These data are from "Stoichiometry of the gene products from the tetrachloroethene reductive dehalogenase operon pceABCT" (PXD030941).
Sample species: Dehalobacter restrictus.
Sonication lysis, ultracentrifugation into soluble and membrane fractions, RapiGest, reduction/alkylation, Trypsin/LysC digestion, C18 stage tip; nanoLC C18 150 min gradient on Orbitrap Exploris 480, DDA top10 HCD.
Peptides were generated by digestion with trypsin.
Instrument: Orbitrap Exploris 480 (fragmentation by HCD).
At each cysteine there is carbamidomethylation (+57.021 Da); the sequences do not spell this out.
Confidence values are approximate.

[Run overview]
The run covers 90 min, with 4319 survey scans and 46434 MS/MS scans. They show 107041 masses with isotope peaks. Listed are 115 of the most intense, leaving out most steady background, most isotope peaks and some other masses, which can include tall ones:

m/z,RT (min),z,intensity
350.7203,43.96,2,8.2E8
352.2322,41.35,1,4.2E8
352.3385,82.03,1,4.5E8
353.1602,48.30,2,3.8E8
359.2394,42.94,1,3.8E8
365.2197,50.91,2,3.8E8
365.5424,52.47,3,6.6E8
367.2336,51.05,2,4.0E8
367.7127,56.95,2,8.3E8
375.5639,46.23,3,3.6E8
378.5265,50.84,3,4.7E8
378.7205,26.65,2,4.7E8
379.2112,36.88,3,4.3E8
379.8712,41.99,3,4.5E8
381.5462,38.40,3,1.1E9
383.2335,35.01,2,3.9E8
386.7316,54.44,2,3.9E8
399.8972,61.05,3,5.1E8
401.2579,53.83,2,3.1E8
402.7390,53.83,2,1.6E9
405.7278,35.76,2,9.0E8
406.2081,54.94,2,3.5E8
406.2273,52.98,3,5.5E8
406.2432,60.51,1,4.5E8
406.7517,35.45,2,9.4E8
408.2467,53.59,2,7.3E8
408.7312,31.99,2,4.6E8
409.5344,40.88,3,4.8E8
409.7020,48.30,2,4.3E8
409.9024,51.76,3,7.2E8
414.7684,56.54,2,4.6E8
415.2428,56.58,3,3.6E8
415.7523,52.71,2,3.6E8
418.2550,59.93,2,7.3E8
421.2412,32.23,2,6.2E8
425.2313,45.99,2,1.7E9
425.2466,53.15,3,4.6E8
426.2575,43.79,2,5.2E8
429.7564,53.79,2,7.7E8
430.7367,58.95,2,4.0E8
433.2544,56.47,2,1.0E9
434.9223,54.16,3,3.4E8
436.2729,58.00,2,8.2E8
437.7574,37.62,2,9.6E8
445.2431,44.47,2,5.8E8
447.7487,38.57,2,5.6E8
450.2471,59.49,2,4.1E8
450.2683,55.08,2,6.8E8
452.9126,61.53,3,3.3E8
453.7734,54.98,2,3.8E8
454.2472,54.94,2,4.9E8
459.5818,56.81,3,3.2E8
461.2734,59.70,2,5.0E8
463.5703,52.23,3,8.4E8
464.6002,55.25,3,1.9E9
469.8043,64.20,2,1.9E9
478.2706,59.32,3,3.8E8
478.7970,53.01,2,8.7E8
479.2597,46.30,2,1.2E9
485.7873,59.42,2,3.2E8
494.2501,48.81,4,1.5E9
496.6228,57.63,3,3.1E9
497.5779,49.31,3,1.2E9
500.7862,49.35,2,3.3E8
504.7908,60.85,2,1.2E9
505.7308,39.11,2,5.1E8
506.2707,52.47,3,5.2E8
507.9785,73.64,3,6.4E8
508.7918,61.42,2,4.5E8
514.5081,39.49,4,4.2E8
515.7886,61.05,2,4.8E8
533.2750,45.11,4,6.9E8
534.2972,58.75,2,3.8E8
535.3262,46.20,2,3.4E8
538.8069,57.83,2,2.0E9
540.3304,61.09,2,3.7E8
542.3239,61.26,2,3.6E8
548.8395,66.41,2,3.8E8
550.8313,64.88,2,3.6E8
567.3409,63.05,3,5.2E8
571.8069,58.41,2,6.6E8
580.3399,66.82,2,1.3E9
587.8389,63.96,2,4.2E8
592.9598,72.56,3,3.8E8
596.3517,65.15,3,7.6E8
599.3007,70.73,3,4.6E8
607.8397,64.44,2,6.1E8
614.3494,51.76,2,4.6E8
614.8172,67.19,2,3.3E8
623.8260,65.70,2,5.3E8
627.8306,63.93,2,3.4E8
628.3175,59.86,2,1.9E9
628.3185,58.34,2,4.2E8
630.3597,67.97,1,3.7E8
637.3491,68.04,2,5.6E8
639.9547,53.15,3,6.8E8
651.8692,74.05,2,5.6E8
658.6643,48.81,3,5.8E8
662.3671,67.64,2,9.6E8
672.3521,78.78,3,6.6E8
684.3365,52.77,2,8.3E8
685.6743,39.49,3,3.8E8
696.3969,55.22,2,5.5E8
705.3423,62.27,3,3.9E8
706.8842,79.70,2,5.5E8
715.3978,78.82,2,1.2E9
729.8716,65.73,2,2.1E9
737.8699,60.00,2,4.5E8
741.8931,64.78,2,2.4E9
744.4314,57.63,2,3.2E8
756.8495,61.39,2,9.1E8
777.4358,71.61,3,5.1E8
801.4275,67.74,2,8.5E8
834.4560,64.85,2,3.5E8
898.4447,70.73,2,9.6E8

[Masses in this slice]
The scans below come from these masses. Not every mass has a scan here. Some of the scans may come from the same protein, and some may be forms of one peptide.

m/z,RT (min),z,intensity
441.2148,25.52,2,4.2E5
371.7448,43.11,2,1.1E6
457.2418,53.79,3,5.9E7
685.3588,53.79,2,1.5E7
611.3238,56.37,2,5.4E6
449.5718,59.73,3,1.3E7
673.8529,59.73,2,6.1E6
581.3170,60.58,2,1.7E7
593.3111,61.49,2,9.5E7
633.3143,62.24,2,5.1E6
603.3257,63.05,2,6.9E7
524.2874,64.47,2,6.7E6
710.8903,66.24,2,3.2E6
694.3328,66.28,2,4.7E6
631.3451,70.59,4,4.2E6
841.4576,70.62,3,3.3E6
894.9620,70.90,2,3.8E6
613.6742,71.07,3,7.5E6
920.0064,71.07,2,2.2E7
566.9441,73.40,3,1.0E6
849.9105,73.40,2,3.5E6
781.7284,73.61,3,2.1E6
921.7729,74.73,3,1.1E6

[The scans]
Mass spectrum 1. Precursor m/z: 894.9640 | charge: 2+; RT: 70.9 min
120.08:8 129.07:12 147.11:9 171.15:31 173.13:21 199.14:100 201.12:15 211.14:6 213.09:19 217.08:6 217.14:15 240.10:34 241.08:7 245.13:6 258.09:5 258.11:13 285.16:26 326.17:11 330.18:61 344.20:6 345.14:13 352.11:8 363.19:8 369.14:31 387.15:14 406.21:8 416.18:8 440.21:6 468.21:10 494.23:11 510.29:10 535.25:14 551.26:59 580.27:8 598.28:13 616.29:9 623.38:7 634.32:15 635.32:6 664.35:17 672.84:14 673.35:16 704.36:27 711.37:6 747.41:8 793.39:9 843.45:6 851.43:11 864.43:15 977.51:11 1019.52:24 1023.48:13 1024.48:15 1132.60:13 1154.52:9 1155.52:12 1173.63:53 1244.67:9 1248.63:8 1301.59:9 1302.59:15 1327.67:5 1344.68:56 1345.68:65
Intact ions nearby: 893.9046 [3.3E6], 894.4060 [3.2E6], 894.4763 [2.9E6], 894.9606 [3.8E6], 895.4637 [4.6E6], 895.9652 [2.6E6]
Sequence: SITDQAPVLAELPCFK - firm, 99%
Assigned peaks: 551.26 [y(4)] | 1173.63 [y(10)] | 173.13 [a(2)] | 664.35 [y(5)] | 201.12 [b(2)] | 864.43 [y(7)] | 345.14 [int(TDQ)] | 598.28 [b(6)-H2O] | 977.51 [y(8)] | 510.29 [int(PVLAE)] | 1244.67 [y(11)] | 616.29 [b(6)] | 147.11 [y(1)] | 793.39 [y(6)] | 120.08 [imm F] | 416.18 [int(TDQA)] | 623.38 [int(PVLAEL)]
Likely interfering peptide: EQEVFMGDFPLMTDK, 2+, precursor 893.90. Ions: 258.11 [b(2)] | 363.19 [y(3)] | 387.15 [b(3)] | 494.23 [y(4)] | 704.36 [y(6)] | 851.43 [y(7)] | 1023.48 [y(9)] | 1154.52 [y(10)] | 1301.59 [y(11)]

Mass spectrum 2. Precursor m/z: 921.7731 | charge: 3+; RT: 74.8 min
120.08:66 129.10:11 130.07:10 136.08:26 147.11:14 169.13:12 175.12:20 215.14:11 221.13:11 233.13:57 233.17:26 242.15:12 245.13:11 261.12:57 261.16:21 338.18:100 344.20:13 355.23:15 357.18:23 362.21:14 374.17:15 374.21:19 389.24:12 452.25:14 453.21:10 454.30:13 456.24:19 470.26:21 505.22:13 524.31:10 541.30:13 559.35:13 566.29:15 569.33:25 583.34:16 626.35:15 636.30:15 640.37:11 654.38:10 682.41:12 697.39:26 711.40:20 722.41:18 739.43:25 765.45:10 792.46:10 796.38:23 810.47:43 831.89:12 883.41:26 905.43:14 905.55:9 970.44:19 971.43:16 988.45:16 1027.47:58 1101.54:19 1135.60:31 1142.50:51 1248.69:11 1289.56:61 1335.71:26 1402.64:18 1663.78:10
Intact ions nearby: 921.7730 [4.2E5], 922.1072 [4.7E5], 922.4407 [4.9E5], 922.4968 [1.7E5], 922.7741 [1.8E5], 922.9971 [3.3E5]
Sequence: LMEMLNQAGIPYLFDGSSTELDYR - firm, 99%
Assigned peaks: 338.18 [y(2)] | 120.08 [imm F] | 1289.56 [y(11)] | 1027.47 [y(9)] | 261.12 [int(PY)] | 233.13 [int(PY-CO)] | 1142.50 [y(10)] | 883.41 [y(7)] | 136.08 [imm Y] | 796.38 [y(6)] | 175.12 [y(1)] | 374.21 [int(IPY)] | 1101.54 [b(10)] | 970.44 [y(8)] | 1402.64 [y(12)] | 988.45 [b(9)] | 971.43 [b(9)-NH3] | 636.30 [int(PYLFD)] | 374.17 [b(3)] | 566.29 [y(4)] | 505.22 [b(4)] | 831.89 [y(14) 2+] | 242.15 [int(AGI)] | 245.13 [b(2)] | 453.21 [y(3)]
Likely interfering peptide: FLTFSLGNEIYGIEIK, 2+, precursor 922.50. Ions: 147.11 [y(1)] | 261.16 [b(2)] | 362.21 [b(3)] | 389.24 [y(3)] | 559.35 [y(5)] | 722.41 [y(6)] | 1135.60 [y(10)] | 1248.69 [y(11)] | 1335.71 [y(12)]

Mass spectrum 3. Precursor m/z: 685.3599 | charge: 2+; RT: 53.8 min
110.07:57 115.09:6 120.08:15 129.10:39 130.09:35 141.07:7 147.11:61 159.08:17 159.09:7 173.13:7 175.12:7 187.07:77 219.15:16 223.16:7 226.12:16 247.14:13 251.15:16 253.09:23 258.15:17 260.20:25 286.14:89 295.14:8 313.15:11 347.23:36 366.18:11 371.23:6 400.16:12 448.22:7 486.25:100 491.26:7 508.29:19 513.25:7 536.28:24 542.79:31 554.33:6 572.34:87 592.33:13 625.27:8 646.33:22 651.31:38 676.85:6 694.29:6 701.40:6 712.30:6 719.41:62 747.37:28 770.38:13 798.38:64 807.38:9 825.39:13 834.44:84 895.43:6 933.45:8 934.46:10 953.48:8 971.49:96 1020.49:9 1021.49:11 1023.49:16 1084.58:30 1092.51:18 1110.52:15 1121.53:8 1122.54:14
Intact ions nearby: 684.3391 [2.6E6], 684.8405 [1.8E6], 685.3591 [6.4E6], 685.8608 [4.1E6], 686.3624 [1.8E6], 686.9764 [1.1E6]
Sequence: GEVLHDFPQSLK - firm, 99%
Assigned peaks: 486.25 [y(8) 2+] | 971.49 [y(8)] | 286.14 [b(3)] | 572.34 [y(5)] | 834.44 [y(7)] | 187.07 [b(2)] | 798.38 [b(7)] | 719.41 [y(6)] | 147.11 [y(1)] | 110.07 [imm H] | 129.10 [y(1)-H2O] | 651.31 [b(6)] | 347.23 [y(3)] | 130.09 [y(1)-NH3] | 542.79 [y(9) 2+] | 1084.58 [y(9)] | 260.20 [y(2)] | 536.28 [b(5)] | 253.09 [int(HD)] | 508.29 [a(5)] | 1092.51 [b(10)-H2O] | 159.08 [a(2)] | 258.15 [a(3)] | 226.12 [int(PQ)] | 251.15 [int(LH)] | 1023.49 [b(9)] | 1110.52 [b(10)] | 120.08 [imm F] | 770.38 [a(7)] | 592.33 [y(10) 2+] | 400.16 [int(HDF)] | 366.18 [int(LHD)] | 313.15 [int(PQS)] | 295.14 [int(PQS-H2O)] | 953.48 [y(8)-H2O] | 513.25 [int(LHDF)] | 223.16 [int(LH-CO)] | 448.22 [b(8) 2+] | 554.33 [y(5)-H2O] | 895.43 [b(8)] | 701.40 [y(6)-H2O]
Likely interfering peptide: VFTSWTGGGAAASR, 2+, precursor 684.34. Ions: 175.12 [y(1)] | 247.14 [b(2)] | 646.33 [y(8)] | 747.37 [y(9)] | 933.45 [y(10)] | 1020.49 [y(11)] | 1121.53 [y(12)]

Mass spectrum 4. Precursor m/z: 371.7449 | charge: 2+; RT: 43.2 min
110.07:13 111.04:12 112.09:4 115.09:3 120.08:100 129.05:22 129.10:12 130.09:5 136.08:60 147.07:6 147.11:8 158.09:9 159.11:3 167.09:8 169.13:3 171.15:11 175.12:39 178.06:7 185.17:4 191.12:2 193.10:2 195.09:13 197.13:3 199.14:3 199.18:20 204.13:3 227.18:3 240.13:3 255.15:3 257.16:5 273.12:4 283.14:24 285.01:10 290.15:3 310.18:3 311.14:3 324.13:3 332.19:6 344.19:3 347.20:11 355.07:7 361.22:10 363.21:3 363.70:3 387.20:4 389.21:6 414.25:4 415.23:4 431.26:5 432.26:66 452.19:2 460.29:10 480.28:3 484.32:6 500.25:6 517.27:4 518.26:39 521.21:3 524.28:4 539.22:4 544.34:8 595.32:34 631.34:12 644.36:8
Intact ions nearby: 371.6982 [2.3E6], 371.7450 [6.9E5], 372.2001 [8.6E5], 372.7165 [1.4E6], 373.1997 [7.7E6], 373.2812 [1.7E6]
Sequence: VVIVGAGK - good, 90%
Assigned peaks: 129.10 [y(1)-H2O] | 171.15 [a(2)] | 544.34 [y(6)] | 147.11 [y(1)] | 332.19 [y(4)] | 130.09 [y(1)-NH3] | 257.16 [y(3)-H2O] | 431.26 [y(5)] | 199.14 [b(2)] | 204.13 [y(2)]

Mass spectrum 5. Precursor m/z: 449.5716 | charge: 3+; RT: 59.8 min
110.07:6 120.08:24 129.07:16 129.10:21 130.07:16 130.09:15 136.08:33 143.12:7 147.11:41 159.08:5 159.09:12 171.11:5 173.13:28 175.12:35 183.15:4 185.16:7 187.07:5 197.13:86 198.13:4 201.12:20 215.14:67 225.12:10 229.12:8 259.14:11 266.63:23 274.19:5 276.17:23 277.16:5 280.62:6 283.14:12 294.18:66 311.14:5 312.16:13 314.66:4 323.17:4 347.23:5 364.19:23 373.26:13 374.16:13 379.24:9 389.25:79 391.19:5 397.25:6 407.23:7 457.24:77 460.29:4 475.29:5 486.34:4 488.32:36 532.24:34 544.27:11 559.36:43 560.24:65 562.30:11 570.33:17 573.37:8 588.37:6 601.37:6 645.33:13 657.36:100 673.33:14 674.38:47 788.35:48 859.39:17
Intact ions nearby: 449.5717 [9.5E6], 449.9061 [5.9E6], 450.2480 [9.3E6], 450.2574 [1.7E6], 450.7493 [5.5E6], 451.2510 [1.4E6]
Sequence: RCGWLDAVITR - firm, 99%
Assigned peaks: 657.36 [y(6)-NH3] | 389.25 [y(3)] | 560.24 [b(4)] | 788.35 [b(6)] | 674.38 [y(6)] | 559.36 [y(5)] | 488.32 [y(4)] | 175.12 [y(1)] | 532.24 [a(4)] | 276.17 [y(2)] | 859.39 [b(7)] | 673.33 [b(5)] | 645.33 [a(5)] | 374.16 [b(3)] | 159.09 [imm W] | 259.14 [y(2)-NH3] | 280.62 [b(4) 2+]

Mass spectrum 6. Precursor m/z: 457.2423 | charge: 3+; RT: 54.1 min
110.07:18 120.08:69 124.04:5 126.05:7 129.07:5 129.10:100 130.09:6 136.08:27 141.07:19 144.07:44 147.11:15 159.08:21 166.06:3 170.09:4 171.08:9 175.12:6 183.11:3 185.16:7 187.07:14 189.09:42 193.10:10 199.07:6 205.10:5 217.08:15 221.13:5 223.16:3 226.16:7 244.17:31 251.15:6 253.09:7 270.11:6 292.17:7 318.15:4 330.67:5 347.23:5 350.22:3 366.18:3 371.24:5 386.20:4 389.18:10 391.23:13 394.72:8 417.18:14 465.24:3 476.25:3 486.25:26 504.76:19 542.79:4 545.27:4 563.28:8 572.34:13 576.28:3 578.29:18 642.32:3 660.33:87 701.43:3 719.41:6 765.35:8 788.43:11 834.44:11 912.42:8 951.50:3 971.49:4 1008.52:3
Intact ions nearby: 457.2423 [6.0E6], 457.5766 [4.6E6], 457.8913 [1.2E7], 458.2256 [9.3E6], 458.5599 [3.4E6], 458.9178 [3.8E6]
The same neutral mass as scan 3, in a different charge state and at about the same time. Recurring here: that scan's y(1), y(3), y(5), y(6), y(7), y(8), y(8) 2+ and y(9) 2+.
Sequence: GEVLHDFPQSLK - firm, 99%
Assigned peaks: 129.10 [y(1)-H2O] | 120.08 [imm F] | 486.25 [y(8) 2+] | 159.08 [a(2)] | 110.07 [imm H] | 147.11 [y(1)] | 187.07 [b(2)] | 572.34 [y(5)] | 834.44 [y(7)] | 719.41 [y(6)] | 130.09 [y(1)-NH3] | 347.23 [y(3)] | 542.79 [y(9) 2+] | 971.49 [y(8)] | 350.22 [int(VLH)] | 366.18 [int(LHD)] | 465.24 [int(VLHD)]
Likely interfering peptide: DTFGYKPGDFPK, 3+, precursor 457.89. Ions: 217.08 [b(2)] | 244.17 [y(2)] | 391.23 [y(3)] | 563.28 [y(5)] | 660.33 [y(6)] | 788.43 [y(7)] | 1008.52 [y(9)]

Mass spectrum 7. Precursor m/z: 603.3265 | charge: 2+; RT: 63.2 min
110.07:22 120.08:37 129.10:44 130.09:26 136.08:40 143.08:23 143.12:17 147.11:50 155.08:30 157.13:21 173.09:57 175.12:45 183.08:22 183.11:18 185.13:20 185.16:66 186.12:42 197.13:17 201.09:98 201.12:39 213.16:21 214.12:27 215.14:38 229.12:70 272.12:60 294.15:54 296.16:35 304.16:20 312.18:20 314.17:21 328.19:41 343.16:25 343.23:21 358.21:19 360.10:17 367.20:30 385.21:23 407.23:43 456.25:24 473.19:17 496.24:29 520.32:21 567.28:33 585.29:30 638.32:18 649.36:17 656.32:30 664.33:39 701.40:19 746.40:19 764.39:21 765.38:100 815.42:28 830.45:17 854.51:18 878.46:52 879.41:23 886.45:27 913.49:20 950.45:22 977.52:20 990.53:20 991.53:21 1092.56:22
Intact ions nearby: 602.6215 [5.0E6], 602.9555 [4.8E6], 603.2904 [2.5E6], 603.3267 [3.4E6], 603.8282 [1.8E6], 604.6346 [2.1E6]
Sequence: LDVLTGMDTLK - firm, 99%
Assigned peaks: 765.38 [y(7)] | 229.12 [b(2)] | 878.46 [y(8)] | 147.11 [y(1)] | 129.10 [y(1)-H2O] | 328.19 [b(3)] | 664.33 [y(6)] | 201.12 [a(2)] | 130.09 [y(1)-NH3] | 1092.56 [y(10)] | 343.23 [y(3)-H2O] | 977.52 [y(9)] | 304.16 [y(5) 2+]
Likely interfering peptide: EALAEAAAEADDELLM(+15.99)K, 3+, precursor 602.62. Ions: 201.09 [b(2)] | 294.15 [y(2)] | 314.17 [b(3)] | 385.21 [b(4)] | 407.23 [y(3)] | 520.32 [y(4)] | 585.29 [b(6)] | 649.36 [y(5)] | 656.32 [b(7)] | 764.39 [y(6)] | 879.41 [y(7)] | 950.45 [y(8)]

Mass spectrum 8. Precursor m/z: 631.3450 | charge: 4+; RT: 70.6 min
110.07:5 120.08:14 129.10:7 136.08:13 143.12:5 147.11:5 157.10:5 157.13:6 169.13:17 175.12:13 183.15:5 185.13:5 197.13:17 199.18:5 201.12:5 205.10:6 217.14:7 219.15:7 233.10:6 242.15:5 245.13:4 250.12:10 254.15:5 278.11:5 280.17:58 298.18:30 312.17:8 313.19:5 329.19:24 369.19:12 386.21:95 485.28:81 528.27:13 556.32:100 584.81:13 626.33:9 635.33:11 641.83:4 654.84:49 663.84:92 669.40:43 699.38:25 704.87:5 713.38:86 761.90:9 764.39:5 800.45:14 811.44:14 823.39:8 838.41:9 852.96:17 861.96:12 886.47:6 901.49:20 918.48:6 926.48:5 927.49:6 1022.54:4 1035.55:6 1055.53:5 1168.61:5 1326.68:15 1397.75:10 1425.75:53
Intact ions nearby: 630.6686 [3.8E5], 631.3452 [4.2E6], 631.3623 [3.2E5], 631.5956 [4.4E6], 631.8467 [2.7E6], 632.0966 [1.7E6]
Sequence: NYIHRLEELTGVPVTMLAVGPGR - firm, 99%
Assigned peaks: 556.32 [y(6)] | 386.21 [y(4)] | 663.84 [b(11) 2+] | 713.38 [b(12) 2+] | 485.28 [y(5)] | 280.17 [int(PVT-H2O)] | 1425.75 [b(12)] | 654.84 [b(11)-H2O 2+] | 669.40 [y(7)] | 298.18 [int(PVT)] | 329.19 [y(3)] | 901.49 [y(9)] | 852.96 [b(15)-H2O 2+] | 197.13 [int(VP)] | 169.13 [int(VP-CO)] | 1326.68 [b(11)] | 800.45 [y(8)] | 811.44 [b(14) 2+] | 136.08 [imm Y] | 584.81 [b(9) 2+] | 175.12 [y(1)] | 369.19 [y(4)-NH3] | 861.96 [b(15) 2+] | 635.33 [b(10) 2+] | 1397.75 [a(12)] | 250.12 [a(2)] | 626.33 [b(10)-H2O 2+] | 761.90 [b(13) 2+] | 312.17 [y(3)-NH3] | 129.10 [int(GV-CO)] | 217.14 [int(ML-CO)] | 157.13 [int(LA-CO)] | 205.10 [int(TM-CO)] | 233.10 [int(TM)] | 927.49 [b(16) 2+] | 918.48 [b(16)-H2O 2+] | 278.11 [b(2)] | 110.07 [imm H] | 254.15 [int(GVP)] | 157.10 [int(GV)] | 704.87 [b(12)-NH3 2+] | 201.12 [int(VT)] | 185.13 [int(LA)] | 926.48 [b(7)] | 1168.61 [b(9)] | 1055.53 [b(8)] | 245.13 [int(ML)]

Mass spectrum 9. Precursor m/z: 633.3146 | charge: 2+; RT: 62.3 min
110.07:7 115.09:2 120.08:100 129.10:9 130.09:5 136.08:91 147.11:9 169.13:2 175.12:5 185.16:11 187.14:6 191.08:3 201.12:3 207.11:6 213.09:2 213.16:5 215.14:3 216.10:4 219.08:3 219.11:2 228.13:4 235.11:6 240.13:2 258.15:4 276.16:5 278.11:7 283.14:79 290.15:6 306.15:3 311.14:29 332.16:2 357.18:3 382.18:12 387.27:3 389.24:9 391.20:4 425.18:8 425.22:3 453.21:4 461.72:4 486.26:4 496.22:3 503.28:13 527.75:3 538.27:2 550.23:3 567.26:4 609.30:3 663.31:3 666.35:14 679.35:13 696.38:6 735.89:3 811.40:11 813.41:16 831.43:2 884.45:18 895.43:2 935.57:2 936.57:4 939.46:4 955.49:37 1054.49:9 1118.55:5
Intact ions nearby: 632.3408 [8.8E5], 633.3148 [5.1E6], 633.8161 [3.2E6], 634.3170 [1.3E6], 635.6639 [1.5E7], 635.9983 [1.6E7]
Sequence: FYAAFYNLEK - firm, 99%
Assigned peaks: 120.08 [imm F] | 136.08 [imm Y] | 283.14 [a(2)] | 955.49 [y(8)] | 311.14 [b(2)] | 884.45 [y(7)] | 813.41 [y(6)] | 666.35 [y(5)] | 503.28 [y(4)] | 382.18 [b(3)] | 147.11 [y(1)] | 129.10 [y(1)-H2O] | 389.24 [y(3)] | 425.18 [int(FYN)] | 278.11 [int(YN)] | 290.15 [int(AAF)] | 207.11 [int(YA-CO)] | 235.11 [int(YA)] | 276.16 [y(2)] | 1118.55 [y(9)] | 130.09 [y(1)-NH3] | 258.15 [y(2)-H2O] | 391.20 [int(YNL)] | 486.26 [y(4)-NH3] | 228.13 [int(NL)] | 453.21 [b(4)] | 306.15 [int(YAA)] | 425.22 [a(4)] | 496.22 [int(AFYN)] | 357.18 [int(NLE)] | 219.11 [int(AF)] | 538.27 [int(FYNL)]

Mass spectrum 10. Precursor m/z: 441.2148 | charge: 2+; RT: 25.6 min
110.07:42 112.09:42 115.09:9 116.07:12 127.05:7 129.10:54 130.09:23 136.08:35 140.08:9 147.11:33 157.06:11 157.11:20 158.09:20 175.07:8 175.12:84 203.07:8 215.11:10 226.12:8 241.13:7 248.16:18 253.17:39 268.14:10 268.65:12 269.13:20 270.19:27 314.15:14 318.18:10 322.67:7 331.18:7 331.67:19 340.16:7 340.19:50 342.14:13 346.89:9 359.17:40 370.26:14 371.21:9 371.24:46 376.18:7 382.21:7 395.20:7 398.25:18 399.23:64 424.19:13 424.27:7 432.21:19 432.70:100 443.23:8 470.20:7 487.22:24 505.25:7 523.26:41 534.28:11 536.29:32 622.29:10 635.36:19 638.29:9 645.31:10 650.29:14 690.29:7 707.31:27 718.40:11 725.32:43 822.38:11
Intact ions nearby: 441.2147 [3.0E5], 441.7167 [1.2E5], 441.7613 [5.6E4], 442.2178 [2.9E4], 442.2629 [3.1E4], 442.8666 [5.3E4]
Sequence: unknown

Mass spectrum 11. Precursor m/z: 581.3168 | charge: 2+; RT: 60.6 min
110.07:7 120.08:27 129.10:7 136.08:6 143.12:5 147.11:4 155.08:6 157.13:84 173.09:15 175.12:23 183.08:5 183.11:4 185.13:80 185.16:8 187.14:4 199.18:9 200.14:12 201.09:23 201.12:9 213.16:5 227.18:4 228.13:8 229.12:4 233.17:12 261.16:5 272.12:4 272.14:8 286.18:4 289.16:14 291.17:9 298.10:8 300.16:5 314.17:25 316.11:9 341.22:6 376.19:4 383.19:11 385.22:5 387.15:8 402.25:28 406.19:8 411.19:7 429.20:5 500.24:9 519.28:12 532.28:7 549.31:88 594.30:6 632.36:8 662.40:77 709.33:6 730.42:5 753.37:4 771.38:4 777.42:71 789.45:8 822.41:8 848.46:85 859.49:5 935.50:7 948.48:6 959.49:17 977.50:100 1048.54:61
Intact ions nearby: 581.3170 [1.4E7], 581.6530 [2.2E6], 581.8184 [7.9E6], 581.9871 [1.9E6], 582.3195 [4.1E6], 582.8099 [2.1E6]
Sequence: LAEADIFLNR - firm, 99%
Assigned peaks: 977.50 [y(8)] | 549.31 [y(4)] | 848.46 [y(7)] | 157.13 [a(2)] | 185.13 [b(2)] | 662.40 [y(5)] | 777.42 [y(6)] | 1048.54 [y(9)] | 402.25 [y(3)] | 120.08 [imm F] | 314.17 [b(3)] | 175.12 [y(1)] | 201.09 [int(AE)] | 959.49 [y(8)-H2O] | 173.09 [int(AE-CO)] | 289.16 [y(2)] | 233.17 [int(IF-CO)] | 200.14 [int(LN-CO)] | 316.11 [int(EAD)] | 500.24 [b(5)] | 201.12 [int(DI-CO)] | 228.13 [int(LN)] | 298.10 [int(EAD-H2O)] | 387.15 [int(AEAD)] | 272.14 [y(2)-NH3] | 532.28 [y(4)-NH3] | 261.16 [int(IF)] | 300.16 [int(ADI)] | 385.22 [y(3)-NH3] | 429.20 [int(EADI)] | 183.08 [int(AE-H2O)] | 229.12 [int(DI)] | 272.12 [int(AEA)] | 376.19 [int(DIF)] | 286.18 [a(3)]

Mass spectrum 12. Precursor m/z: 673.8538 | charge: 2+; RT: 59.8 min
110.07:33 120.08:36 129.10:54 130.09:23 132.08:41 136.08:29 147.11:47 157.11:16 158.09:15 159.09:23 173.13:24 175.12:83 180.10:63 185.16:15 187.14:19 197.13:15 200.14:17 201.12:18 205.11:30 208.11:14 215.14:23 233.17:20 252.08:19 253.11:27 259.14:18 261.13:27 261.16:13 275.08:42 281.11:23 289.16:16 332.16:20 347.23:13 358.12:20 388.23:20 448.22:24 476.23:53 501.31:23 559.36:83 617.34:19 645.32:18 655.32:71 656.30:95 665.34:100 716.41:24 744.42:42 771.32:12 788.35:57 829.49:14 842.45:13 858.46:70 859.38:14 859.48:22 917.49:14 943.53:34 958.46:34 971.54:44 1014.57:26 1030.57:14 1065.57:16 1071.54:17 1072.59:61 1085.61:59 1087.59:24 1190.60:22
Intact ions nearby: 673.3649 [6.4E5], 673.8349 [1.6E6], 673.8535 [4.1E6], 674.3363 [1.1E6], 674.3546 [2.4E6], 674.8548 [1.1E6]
The same neutral mass as scan 5, at another charge and at about the same time. The peaks in common include scan 5's b(6), b(7), y(1) and y(5).
Sequence: RCGWLDAVITR - firm, 99%
Assigned peaks: 665.34 [precursor-NH3 2+] | 656.30 [b(5)-NH3] | 559.36 [y(5)] | 175.12 [y(1)] | 655.32 [b(5)-H2O] | 788.35 [b(6)] | 958.46 [b(8)] | 159.09 [imm W] | 1190.60 [y(10)] | 259.14 [y(2)-NH3] | 1071.54 [b(9)] | 157.11 [y(1)-H2O] | 158.09 [y(1)-NH3] | 859.38 [b(7)] | 1030.57 [y(9)] | 771.32 [b(6)-NH3]

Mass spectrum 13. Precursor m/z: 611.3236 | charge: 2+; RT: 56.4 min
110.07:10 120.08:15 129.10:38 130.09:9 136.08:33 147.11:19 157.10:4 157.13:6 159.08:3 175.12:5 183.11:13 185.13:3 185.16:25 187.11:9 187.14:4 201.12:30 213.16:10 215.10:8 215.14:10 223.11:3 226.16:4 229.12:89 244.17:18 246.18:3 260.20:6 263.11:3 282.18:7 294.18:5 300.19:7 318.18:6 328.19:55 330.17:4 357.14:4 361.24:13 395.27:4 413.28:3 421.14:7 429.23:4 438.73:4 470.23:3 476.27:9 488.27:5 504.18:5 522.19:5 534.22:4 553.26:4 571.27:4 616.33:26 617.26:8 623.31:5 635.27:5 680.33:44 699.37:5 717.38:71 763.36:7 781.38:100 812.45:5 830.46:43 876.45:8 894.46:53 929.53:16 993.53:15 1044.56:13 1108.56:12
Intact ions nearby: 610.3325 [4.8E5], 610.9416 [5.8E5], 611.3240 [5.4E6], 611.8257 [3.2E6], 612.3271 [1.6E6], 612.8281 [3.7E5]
Relative to scan 7, this peptide measures about 15.99 Da heavier. The peaks in common include scan 7's b(2), b(3) and y(1). Moved by the same mass: that scan's y(6) to 680.33, y(7) to 781.38, y(8) to 894.46, y(9) to 993.53, y(10) to 1108.56.
Sequence: LDVLTGM(+15.99)DTLK - firm, 99%
Assigned peaks: 781.38 [y(7)] | 229.12 [b(2)] | 717.38 [y(7)-CH4SO] | 328.19 [b(3)] | 894.46 [y(8)] | 680.33 [y(6)] | 830.46 [y(8)-CH4SO] | 129.10 [y(1)-H2O] | 201.12 [a(2)] | 616.33 [y(6)-CH4SO] | 185.16 [int(VL-CO)] | 147.11 [y(1)] | 929.53 [y(9)-CH4SO] | 993.53 [y(9)] | 361.24 [y(3)] | 1044.56 [y(10)-CH4SO] | 1108.56 [y(10)] | 213.16 [int(VL)] | 215.14 [int(LT)] | 130.09 [y(1)-NH3] | 476.27 [y(4)] | 187.11 [int(DV-CO)] | 215.10 [int(DV)] | 876.45 [y(8)-H2O] | 300.19 [a(3)] | 421.14 [int(TGM(+15.99)D)] | 763.36 [y(7)-H2O] | 260.20 [y(2)] | 488.27 [y(9)-H2O 2+] | 623.31 [y(5)] | 187.14 [int(LT-CO)] | 429.23 [int(DVLT)] | 438.73 [y(8)-H2O 2+] | 330.17 [int(DTL)] | 159.08 [int(TG)]

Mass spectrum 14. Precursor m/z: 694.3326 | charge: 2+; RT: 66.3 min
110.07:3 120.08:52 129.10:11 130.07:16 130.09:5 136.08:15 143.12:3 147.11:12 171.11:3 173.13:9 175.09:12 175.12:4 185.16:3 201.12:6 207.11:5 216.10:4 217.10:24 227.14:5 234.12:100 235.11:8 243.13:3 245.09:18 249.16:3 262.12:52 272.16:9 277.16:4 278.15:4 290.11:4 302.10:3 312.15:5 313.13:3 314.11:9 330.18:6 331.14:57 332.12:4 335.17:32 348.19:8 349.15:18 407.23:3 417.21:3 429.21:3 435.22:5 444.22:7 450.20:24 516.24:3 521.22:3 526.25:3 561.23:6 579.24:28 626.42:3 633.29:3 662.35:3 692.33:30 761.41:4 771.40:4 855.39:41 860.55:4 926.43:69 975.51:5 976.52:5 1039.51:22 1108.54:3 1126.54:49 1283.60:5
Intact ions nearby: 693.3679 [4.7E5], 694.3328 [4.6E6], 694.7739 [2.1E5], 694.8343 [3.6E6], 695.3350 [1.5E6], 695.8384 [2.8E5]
Sequence: NFSIAYLEDGMK - firm, 99%
Assigned peaks: 234.12 [a(2)] | 926.43 [y(8)] | 331.14 [b(3)-H2O] | 262.12 [b(2)] | 120.08 [imm F] | 1126.54 [y(10)] | 855.39 [y(7)] | 335.17 [y(3)] | 692.33 [y(6)] | 579.24 [y(5)] | 450.20 [y(4)] | 217.10 [int(FS-H2O)] | 1039.51 [y(9)] | 349.15 [b(3)] | 245.09 [b(2)-NH3] | 136.08 [imm Y] | 147.11 [y(1)] | 129.10 [y(1)-H2O] | 272.16 [int(SIA)] | 173.13 [int(SI-CO)] | 235.11 [int(FS)] | 348.19 [int(FSI)] | 444.22 [b(4)-H2O] | 201.12 [int(SI)] | 561.23 [y(5)-H2O] | 330.18 [int(FSI-H2O)] | 130.09 [y(1)-NH3] | 207.11 [int(FS-CO)] | 435.22 [int(SIAY)] | 332.12 [b(3)-NH3] | 277.16 [int(YL)] | 278.15 [y(2)] | 302.10 [int(EDG)] | 1108.54 [y(10)-H2O] | 243.13 [int(LE)] | 249.16 [int(YL-CO)] | 521.22 [int(YLED)] | 516.24 [b(5)-NH3]

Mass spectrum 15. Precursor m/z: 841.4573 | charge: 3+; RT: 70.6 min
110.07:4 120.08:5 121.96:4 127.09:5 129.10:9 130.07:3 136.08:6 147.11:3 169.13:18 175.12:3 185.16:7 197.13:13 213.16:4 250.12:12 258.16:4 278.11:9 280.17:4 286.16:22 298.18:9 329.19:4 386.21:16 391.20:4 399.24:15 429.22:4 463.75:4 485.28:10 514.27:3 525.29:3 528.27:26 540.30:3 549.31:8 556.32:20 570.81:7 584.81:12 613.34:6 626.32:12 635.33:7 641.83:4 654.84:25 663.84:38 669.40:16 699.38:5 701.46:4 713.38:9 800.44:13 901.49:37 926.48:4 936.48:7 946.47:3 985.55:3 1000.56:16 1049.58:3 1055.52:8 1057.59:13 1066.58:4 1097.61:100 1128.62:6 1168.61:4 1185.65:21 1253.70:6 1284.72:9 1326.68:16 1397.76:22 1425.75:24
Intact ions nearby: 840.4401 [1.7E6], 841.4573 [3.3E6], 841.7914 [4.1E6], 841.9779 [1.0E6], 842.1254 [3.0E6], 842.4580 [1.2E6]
Same neutral mass as scan 8, in a different charge state and at about the same time. The peaks in common include that scan's y(1), y(3), y(4), y(5), y(6), y(7), y(8) and y(9).
Sequence: NYIHRLEELTGVPVTMLAVGPGR - firm, 99%
Assigned peaks: 1097.61 [y(11)] | 663.84 [b(11) 2+] | 901.49 [y(9)] | 654.84 [b(11)-H2O 2+] | 1425.75 [b(12)] | 1397.76 [a(12)] | 556.32 [y(6)] | 169.13 [int(VP-CO)] | 1000.56 [y(10)] | 669.40 [y(7)] | 1326.68 [b(11)] | 386.21 [y(4)] | 197.13 [int(VP)] | 800.44 [y(8)] | 584.81 [b(9) 2+] | 626.32 [b(10)-H2O 2+] | 250.12 [a(2)] | 485.28 [y(5)] | 298.18 [int(PVT)] | 278.11 [b(2)] | 713.38 [b(12) 2+] | 1055.52 [b(8)] | 549.31 [y(11) 2+] | 635.33 [b(10) 2+] | 613.34 [int(PVTMLA)] | 136.08 [imm Y] | 1253.70 [y(13)] | 280.17 [int(PVT-H2O)] | 926.48 [b(7)] | 429.22 [int(PVTM)] | 463.75 [b(7) 2+] | 1168.61 [b(9)] | 391.20 [b(3)] | 1066.58 [y(20) 2+] | 110.07 [imm H] | 329.19 [y(3)] | 175.12 [y(1)] | 540.30 [y(11)-H2O 2+]
Likely interfering peptide: VWLVGAGPSDAGLLTVK, 2+, precursor 841.98. Ions: 147.11 [y(1)] | 286.16 [b(2)] | 399.24 [b(3)] | 701.46 [y(7)] | 1057.59 [y(11)] | 1128.62 [y(12)] | 1185.65 [y(13)] | 1284.72 [y(14)]

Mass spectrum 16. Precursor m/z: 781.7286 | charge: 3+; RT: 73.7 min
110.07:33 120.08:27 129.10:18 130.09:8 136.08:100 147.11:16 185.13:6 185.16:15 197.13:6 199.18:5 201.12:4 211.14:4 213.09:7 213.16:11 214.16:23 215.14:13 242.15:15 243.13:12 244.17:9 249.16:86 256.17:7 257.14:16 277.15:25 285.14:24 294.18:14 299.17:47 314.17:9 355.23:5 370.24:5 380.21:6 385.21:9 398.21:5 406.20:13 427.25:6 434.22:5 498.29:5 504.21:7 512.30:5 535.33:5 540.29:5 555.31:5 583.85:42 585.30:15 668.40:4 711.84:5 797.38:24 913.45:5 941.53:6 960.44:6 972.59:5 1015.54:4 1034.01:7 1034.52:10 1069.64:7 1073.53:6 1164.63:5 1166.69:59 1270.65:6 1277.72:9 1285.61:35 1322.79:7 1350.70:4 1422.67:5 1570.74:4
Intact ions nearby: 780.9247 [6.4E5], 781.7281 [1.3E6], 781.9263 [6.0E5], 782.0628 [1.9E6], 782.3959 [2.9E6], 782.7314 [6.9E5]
Sequence: YIELAAIFHPDLYPDYQFK - firm, 99%
Assigned peaks: 136.08 [imm Y] | 249.16 [a(2)] | 1285.61 [y(10)] | 110.07 [imm H] | 120.08 [imm F] | 277.15 [b(2)] | 285.14 [int(FH)] | 797.38 [y(6)] | 129.10 [y(1)-H2O] | 257.14 [int(FH-CO)] | 147.11 [y(1)] | 585.30 [y(4)] | 294.18 [y(2)] | 406.20 [b(3)] | 215.14 [int(IE-CO)] | 243.13 [int(IE)] | 1034.52 [y(17) 2+ isotope] | 385.21 [int(ELAA)] | 314.17 [int(ELA)] | 130.09 [y(1)-NH3] | 504.21 [int(PDYQ)] | 1034.01 [y(17) 2+] | 256.17 [int(LAA)] | 213.09 [int(PD)] | 1270.65 [b(11)] | 185.13 [int(LA)] | 960.44 [y(7)] | 427.25 [int(IELA)] | 1073.53 [y(8)] | 1422.67 [y(11)] | 711.84 [y(11) 2+]

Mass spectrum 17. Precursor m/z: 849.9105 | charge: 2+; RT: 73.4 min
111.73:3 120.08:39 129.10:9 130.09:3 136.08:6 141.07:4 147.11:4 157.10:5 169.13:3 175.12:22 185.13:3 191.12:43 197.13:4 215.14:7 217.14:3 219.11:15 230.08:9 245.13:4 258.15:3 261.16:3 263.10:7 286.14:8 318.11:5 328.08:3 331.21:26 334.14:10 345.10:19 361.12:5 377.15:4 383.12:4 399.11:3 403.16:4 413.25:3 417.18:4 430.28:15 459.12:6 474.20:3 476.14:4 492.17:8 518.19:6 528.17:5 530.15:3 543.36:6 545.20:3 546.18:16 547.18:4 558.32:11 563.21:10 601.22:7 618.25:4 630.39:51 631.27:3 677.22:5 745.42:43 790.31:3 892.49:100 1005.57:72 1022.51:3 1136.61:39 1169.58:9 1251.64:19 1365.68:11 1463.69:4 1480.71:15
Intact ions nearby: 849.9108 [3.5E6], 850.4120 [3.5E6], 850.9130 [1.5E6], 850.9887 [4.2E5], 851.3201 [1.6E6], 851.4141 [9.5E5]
Sequence: AFDNDMLFDSIVGVR - firm, 99%
Assigned peaks: 892.49 [y(8)] | 1005.57 [y(9)] | 630.39 [y(6)] | 745.42 [y(7)] | 191.12 [a(2)] | 1136.61 [y(10)] | 120.08 [imm F] | 331.21 [y(3)] | 175.12 [y(1)] | 345.10 [int(DND)] | 1251.64 [y(11)] | 546.18 [b(5)-NH3] | 430.28 [y(4)] | 1480.71 [y(13)] | 219.11 [b(2)] | 1365.68 [y(12)] | 334.14 [b(3)] | 563.21 [b(5)] | 230.08 [int(DN)] | 492.17 [int(FDND)] | 263.10 [int(FD)] | 543.36 [y(5)] | 361.12 [int(NDM)] | 677.22 [b(6)-NH3] | 476.14 [int(DNDM)] | 377.15 [int(FDN)] | 1463.69 [y(13)-NH3] | 245.13 [int(ML)] | 545.20 [b(5)-H2O] | 474.20 [int(NDML)] | 217.14 [int(ML-CO)] | 790.31 [b(7)-NH3] | 413.25 [y(4)-NH3]
Likely interfering peptide: VGEMIFEYLNLENK, 2+, precursor 849.92. Ions: 147.11 [y(1)] | 157.10 [b(2)] | 261.16 [y(2)] | 286.14 [b(3)] | 417.18 [b(4)] | 1022.51 [y(8)] | 1169.58 [y(9)]

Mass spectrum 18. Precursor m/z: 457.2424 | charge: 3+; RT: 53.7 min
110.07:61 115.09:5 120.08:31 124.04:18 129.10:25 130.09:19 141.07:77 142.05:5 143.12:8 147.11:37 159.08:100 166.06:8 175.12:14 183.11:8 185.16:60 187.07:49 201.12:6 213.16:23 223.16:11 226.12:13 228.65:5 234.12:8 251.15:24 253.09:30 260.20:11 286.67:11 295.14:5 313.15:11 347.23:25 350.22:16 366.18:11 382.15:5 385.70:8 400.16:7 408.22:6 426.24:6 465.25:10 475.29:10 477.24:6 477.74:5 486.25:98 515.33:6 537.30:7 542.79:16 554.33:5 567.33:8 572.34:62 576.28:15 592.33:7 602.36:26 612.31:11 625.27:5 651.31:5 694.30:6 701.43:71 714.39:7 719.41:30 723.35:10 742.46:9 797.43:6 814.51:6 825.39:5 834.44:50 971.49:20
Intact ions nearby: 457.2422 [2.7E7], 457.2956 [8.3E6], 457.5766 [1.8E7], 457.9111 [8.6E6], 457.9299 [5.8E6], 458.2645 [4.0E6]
The same neutral mass as scan 3, in a different charge state and at about the same time. The peaks in common include scan 3's y(3), y(5), y(6), y(7), y(8), y(8) 2+, y(9) 2+ and y(10) 2+.
Sequence: GEVLHDFPQSLK - firm, 99%
Assigned peaks: 159.08 [a(2)] | 486.25 [y(8) 2+] | 572.34 [y(5)] | 110.07 [imm H] | 185.16 [int(VL-CO)] | 834.44 [y(7)] | 187.07 [b(2)] | 147.11 [y(1)] | 120.08 [imm F] | 253.09 [int(HD)] | 719.41 [y(6)] | 347.23 [y(3)] | 129.10 [y(1)-H2O] | 251.15 [int(LH)] | 213.16 [int(VL)] | 971.49 [y(8)] | 130.09 [y(1)-NH3] | 542.79 [y(9) 2+] | 350.22 [int(VLH)] | 226.12 [int(PQ)] | 286.67 [y(5) 2+] | 223.16 [int(LH-CO)] | 366.18 [int(LHD)] | 260.20 [y(2)] | 313.15 [int(PQS)] | 465.25 [int(VLHD)] | 475.29 [y(4)] | 183.11 [int(SL-H2O)] | 400.16 [int(HDF)] | 592.33 [y(10) 2+] | 426.24 [int(PQSL)] | 201.12 [int(SL)] | 477.24 [y(8)-H2O 2+] | 477.74 [y(8)-NH3 2+] | 295.14 [int(PQS-H2O)] | 651.31 [b(6)] | 554.33 [y(5)-H2O]

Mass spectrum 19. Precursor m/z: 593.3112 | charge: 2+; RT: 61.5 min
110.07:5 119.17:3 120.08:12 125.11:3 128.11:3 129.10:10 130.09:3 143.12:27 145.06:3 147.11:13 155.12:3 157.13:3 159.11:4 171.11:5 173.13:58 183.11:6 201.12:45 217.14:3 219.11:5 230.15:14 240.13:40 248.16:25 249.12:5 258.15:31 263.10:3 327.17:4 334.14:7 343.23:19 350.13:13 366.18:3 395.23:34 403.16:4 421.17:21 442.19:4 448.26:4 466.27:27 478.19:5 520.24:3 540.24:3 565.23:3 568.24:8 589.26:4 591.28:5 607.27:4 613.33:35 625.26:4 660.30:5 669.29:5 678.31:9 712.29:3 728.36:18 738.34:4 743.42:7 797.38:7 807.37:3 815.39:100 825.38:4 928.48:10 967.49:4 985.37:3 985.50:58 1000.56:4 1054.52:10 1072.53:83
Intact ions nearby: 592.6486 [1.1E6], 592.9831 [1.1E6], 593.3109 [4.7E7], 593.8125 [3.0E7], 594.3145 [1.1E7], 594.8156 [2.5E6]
Sequence: ISGISDFAFTK - firm, 99%
Assigned peaks: 815.39 [y(7)] | 1072.53 [y(10)] | 173.13 [a(2)] | 985.50 [y(9)] | 201.12 [b(2)] | 240.13 [b(3)-H2O] | 613.33 [y(5)] | 395.23 [y(3)] | 258.15 [b(3)] | 143.12 [int(GI-CO)] | 466.27 [y(4)] | 248.16 [y(2)] | 421.17 [int(SDFA)] | 728.36 [y(6)] | 230.15 [a(3)] | 350.13 [int(SDF)] | 147.11 [y(1)] | 120.08 [imm F] | 928.48 [y(8)] | 1054.52 [y(10)-H2O] | 129.10 [y(1)-H2O] | 334.14 [int(DFA)] | 797.38 [y(7)-H2O] | 183.11 [b(2)-H2O] | 219.11 [int(FA)] | 171.11 [int(GI)] | 249.12 [int(FT)] | 967.49 [y(9)-H2O] | 448.26 [y(4)-H2O] | 130.09 [y(1)-NH3] | 366.18 [int(FAF)] | 145.06 [int(SG)] | 263.10 [int(DF)]

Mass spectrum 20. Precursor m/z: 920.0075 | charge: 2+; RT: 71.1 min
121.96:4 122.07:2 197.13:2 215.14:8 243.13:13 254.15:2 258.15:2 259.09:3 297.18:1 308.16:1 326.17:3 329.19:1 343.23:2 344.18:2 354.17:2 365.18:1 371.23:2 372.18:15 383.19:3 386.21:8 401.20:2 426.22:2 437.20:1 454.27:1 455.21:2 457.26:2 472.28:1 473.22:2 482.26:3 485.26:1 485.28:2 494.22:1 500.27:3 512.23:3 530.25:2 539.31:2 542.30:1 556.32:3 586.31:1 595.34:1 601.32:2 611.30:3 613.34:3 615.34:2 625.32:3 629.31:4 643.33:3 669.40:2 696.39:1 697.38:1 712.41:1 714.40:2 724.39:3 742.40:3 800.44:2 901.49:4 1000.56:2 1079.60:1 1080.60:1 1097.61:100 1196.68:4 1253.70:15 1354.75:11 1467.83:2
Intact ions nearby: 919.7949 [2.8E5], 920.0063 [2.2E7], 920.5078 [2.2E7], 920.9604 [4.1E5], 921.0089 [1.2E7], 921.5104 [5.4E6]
Relative to scan 15, the neutral mass is about 683.35 Da lighter. Recurring here: that scan's y(5), y(6), y(7), y(8), y(9), y(10), y(11) and y(13). Shifted by that mass: that scan's b(7) to 243.13 (b(2) here), b(8) to 372.18 (b(3) here), b(9) to 485.26 (b(4) here), b(11) to 643.33 (b(6) here), b(12) to 742.40 (b(7) here).
Sequence: LEELTGVPVTMLAVGPGR - firm, 99%
Assigned peaks: 1097.61 [y(11)] | 1253.70 [y(13)] | 372.18 [b(3)] | 243.13 [b(2)] | 386.21 [y(4)] | 215.14 [a(2)] | 1196.68 [y(12)] | 901.49 [y(9)] | 643.33 [b(6)] | 259.09 [int(EE)] | 556.32 [y(6)] | 742.40 [b(7)] | 625.32 [b(6)-H2O] | 724.39 [b(7)-H2O] | 371.23 [int(LTGV)] | 258.15 [int(TGV)] | 344.18 [a(3)] | 669.40 [y(7)] | 197.13 [int(VP)] | 714.40 [a(7)] | 254.15 [int(GVP)] | 800.44 [y(8)] | 485.28 [y(5)] | 354.17 [b(3)-H2O] | 1467.83 [y(15)] | 473.22 [int(EELT)] | 1000.56 [y(10)] | 615.34 [a(6)] | 401.20 [int(ELTG)] | 457.26 [a(4)] | 542.30 [int(PVTML)] | 1080.60 [y(11)-NH3] | 586.31 [b(5)] | 329.19 [y(3)] | 485.26 [b(4)] | 1079.60 [y(11)-H2O]

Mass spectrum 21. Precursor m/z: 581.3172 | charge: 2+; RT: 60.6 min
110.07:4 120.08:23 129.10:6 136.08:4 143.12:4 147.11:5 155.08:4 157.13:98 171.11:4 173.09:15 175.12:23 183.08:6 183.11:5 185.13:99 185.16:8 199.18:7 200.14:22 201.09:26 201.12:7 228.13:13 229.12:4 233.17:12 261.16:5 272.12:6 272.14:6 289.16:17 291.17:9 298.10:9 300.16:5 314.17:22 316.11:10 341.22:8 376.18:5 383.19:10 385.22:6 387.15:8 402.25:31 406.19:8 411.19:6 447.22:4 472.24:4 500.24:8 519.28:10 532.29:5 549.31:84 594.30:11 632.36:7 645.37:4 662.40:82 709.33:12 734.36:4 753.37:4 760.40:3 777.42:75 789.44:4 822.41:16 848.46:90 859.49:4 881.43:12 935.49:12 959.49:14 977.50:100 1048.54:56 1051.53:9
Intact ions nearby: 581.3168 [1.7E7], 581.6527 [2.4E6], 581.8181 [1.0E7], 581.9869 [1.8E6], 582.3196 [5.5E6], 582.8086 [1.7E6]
The same precursor as scan 11 and at about the same time. The peaks in common include scan 11's y(2), y(3), y(4), y(5), y(6), y(7), y(8) and y(9).
Sequence: LAEADIFLNR - firm, 99%
Assigned peaks: 977.50 [y(8)] | 185.13 [b(2)] | 157.13 [a(2)] | 848.46 [y(7)] | 549.31 [y(4)] | 662.40 [y(5)] | 777.42 [y(6)] | 1048.54 [y(9)] | 402.25 [y(3)] | 201.09 [int(AE)] | 120.08 [imm F] | 175.12 [y(1)] | 314.17 [b(3)] | 200.14 [int(LN-CO)] | 289.16 [y(2)] | 173.09 [int(AE-CO)] | 959.49 [y(8)-H2O] | 228.13 [int(LN)] | 233.17 [int(IF-CO)] | 316.11 [int(EAD)] | 298.10 [int(EAD-H2O)] | 500.24 [b(5)] | 387.15 [int(AEAD)] | 201.12 [int(DI-CO)] | 272.14 [y(2)-NH3] | 272.12 [int(AEA)] | 385.22 [y(3)-NH3] | 183.08 [int(AE-H2O)] | 261.16 [int(IF)] | 376.18 [int(DIF)] | 532.29 [y(4)-NH3] | 300.16 [int(ADI)] | 472.24 [a(5)] | 229.12 [int(DI)] | 447.22 [int(ADIF)] | 645.37 [y(5)-NH3]

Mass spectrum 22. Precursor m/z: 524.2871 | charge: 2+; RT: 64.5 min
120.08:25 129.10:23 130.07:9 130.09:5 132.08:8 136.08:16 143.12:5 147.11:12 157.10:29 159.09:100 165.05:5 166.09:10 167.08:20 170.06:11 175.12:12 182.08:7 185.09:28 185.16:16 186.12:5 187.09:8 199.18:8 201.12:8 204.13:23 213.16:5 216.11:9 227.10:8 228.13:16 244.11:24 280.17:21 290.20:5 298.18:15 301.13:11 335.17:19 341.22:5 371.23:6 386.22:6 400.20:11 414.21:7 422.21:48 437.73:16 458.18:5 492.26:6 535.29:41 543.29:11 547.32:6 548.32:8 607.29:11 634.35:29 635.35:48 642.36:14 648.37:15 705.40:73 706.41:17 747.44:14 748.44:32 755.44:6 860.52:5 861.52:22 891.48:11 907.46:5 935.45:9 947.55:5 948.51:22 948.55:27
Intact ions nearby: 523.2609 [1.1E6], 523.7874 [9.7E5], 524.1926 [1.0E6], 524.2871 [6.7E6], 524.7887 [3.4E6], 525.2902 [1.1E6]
Sequence: VGWGIISMGK - firm, 99%
Assigned peaks: 159.09 [imm W] | 705.40 [y(7)] | 422.21 [y(4)] | 535.29 [y(5)] | 157.10 [b(2)] | 244.11 [int(GW)] | 129.10 [a(2)] | 204.13 [y(2)] | 335.17 [y(3)] | 437.73 [y(8)-NH3 2+] | 648.37 [y(6)] | 147.11 [y(1)] | 400.20 [b(4)] | 891.48 [y(8)] | 301.13 [int(GWG)] | 216.11 [int(GW-CO)] | 201.12 [int(IS)] | 414.21 [int(GWGI)] | 371.23 [int(GIIS)] | 130.09 [y(1)-NH3] | 186.12 [y(2)-H2O]

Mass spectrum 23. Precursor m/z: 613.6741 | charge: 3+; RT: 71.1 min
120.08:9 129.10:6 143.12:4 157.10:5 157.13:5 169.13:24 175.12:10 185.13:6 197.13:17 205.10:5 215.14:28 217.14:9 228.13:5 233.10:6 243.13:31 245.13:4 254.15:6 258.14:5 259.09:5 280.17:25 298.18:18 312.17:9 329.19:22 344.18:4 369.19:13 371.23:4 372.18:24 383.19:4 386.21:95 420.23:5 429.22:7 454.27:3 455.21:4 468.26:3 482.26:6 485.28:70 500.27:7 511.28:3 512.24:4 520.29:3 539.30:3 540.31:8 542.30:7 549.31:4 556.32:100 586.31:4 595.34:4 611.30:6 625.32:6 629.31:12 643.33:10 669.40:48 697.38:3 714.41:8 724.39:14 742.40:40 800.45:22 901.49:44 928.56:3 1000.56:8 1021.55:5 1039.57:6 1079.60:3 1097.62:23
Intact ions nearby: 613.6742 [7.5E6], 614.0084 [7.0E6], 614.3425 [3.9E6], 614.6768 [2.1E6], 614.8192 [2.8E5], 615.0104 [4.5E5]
Same neutral mass as scan 20, at another charge and at about the same time. Recurring here: that scan's y(4), y(5), y(6), y(7), y(8), y(9), y(10) and y(11).
Sequence: LEELTGVPVTMLAVGPGR - firm, 99%
Assigned peaks: 556.32 [y(6)] | 386.21 [y(4)] | 485.28 [y(5)] | 669.40 [y(7)] | 901.49 [y(9)] | 742.40 [b(7)] | 243.13 [b(2)] | 215.14 [a(2)] | 280.17 [int(PVT-H2O)] | 169.13 [int(VP-CO)] | 372.18 [b(3)] | 1097.62 [y(11)] | 800.45 [y(8)] | 329.19 [y(3)] | 298.18 [int(PVT)] | 197.13 [int(VP)] | 724.39 [b(7)-H2O] | 369.19 [y(4)-NH3] | 175.12 [y(1)] | 643.33 [b(6)] | 217.14 [int(ML-CO)] | 312.17 [y(3)-NH3] | 714.41 [a(7)] | 540.31 [y(11)-H2O 2+] | 1000.56 [y(10)] | 542.30 [int(PVTML)] | 429.22 [int(PVTM)] | 185.13 [int(LA)] | 233.10 [int(TM)] | 1039.57 [b(10)] | 129.10 [int(GV-CO)] | 254.15 [int(GVP)] | 625.32 [b(6)-H2O] | 228.13 [int(AVG)] | 1021.55 [b(10)-H2O] | 157.10 [int(GV)] | 157.13 [int(LA-CO)] | 205.10 [int(TM-CO)] | 258.14 [int(TGV)] | 259.09 [int(EE)] | 549.31 [y(11) 2+] | 371.23 [int(LTGV)] | 586.31 [b(5)] | 245.13 [int(ML)] | 344.18 [a(3)] | 468.26 [y(5)-NH3] | 1079.60 [y(11)-H2O]

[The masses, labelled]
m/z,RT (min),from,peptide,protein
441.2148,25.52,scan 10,unlabelled,-
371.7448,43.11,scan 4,VVIVGAGK,-
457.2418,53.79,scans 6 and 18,GEVLHDFPQSLK,purA
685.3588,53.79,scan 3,GEVLHDFPQSLK,purA
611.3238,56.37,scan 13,LDVLTGM(+15.99)DTLK,purA
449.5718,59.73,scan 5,RCGWLDAVITR,purA
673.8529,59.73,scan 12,RCGWLDAVITR,purA
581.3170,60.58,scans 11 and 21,LAEADIFLNR,ABC transporter substrate-binding protein (A0A857DDZ7)
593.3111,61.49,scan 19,ISGISDFAFTK,purA
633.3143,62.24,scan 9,FYAAFYNLEK,ABC transporter substrate-binding protein (A0A857DDZ7)
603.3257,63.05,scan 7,LDVLTGMDTLK,purA
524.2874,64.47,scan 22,VGWGIISMGK,ABC transporter substrate-binding protein (A0A857DDZ7)
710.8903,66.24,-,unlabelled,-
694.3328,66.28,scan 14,NFSIAYLEDGMK,ABC transporter substrate-binding protein (A0A857DDZ7)
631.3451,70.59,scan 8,NYIHRLEELTGVPVTMLAVGPGR,purA
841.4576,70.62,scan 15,NYIHRLEELTGVPVTMLAVGPGR,purA
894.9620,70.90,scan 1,SITDQAPVLAELPCFK,ABC transporter substrate-binding protein (A0A857DDZ7)
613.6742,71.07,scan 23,LEELTGVPVTMLAVGPGR,purA
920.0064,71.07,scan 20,LEELTGVPVTMLAVGPGR,purA
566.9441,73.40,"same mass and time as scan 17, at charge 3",AFDNDMLFDSIVGVR,ABC transporter substrate-binding protein (A0A857DDZ7)
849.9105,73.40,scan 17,AFDNDMLFDSIVGVR,ABC transporter substrate-binding protein (A0A857DDZ7)
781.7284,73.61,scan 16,YIELAAIFHPDLYPDYQFK,ABC transporter substrate-binding protein (A0A857DDZ7)
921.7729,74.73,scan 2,LMEMLNQAGIPYLFDGSSTELDYR,ABC transporter substrate-binding protein (A0A857DDZ7)

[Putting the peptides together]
- Scans 1, 2, 9, 11, 14, 16, 17, 21 and 22: 8 peptides of ABC transporter substrate-binding protein (GQ588_01750, A0A857DDZ7). These scans cover residues 64-75, 124-138, 197-220, 228-237, 265-274, 319-328, 339-354 and 376-394 of its 404 residues.
- Scans 3, 5, 6, 7, 8, 12, 13, 15, 18, 19, 20 and 23: 6 peptides of Adenylosuccinate synthetase (purA, A0A857DMI8). These scans cover residues 305-315, 320-341, 350-361 and 395-417 of its 427 residues.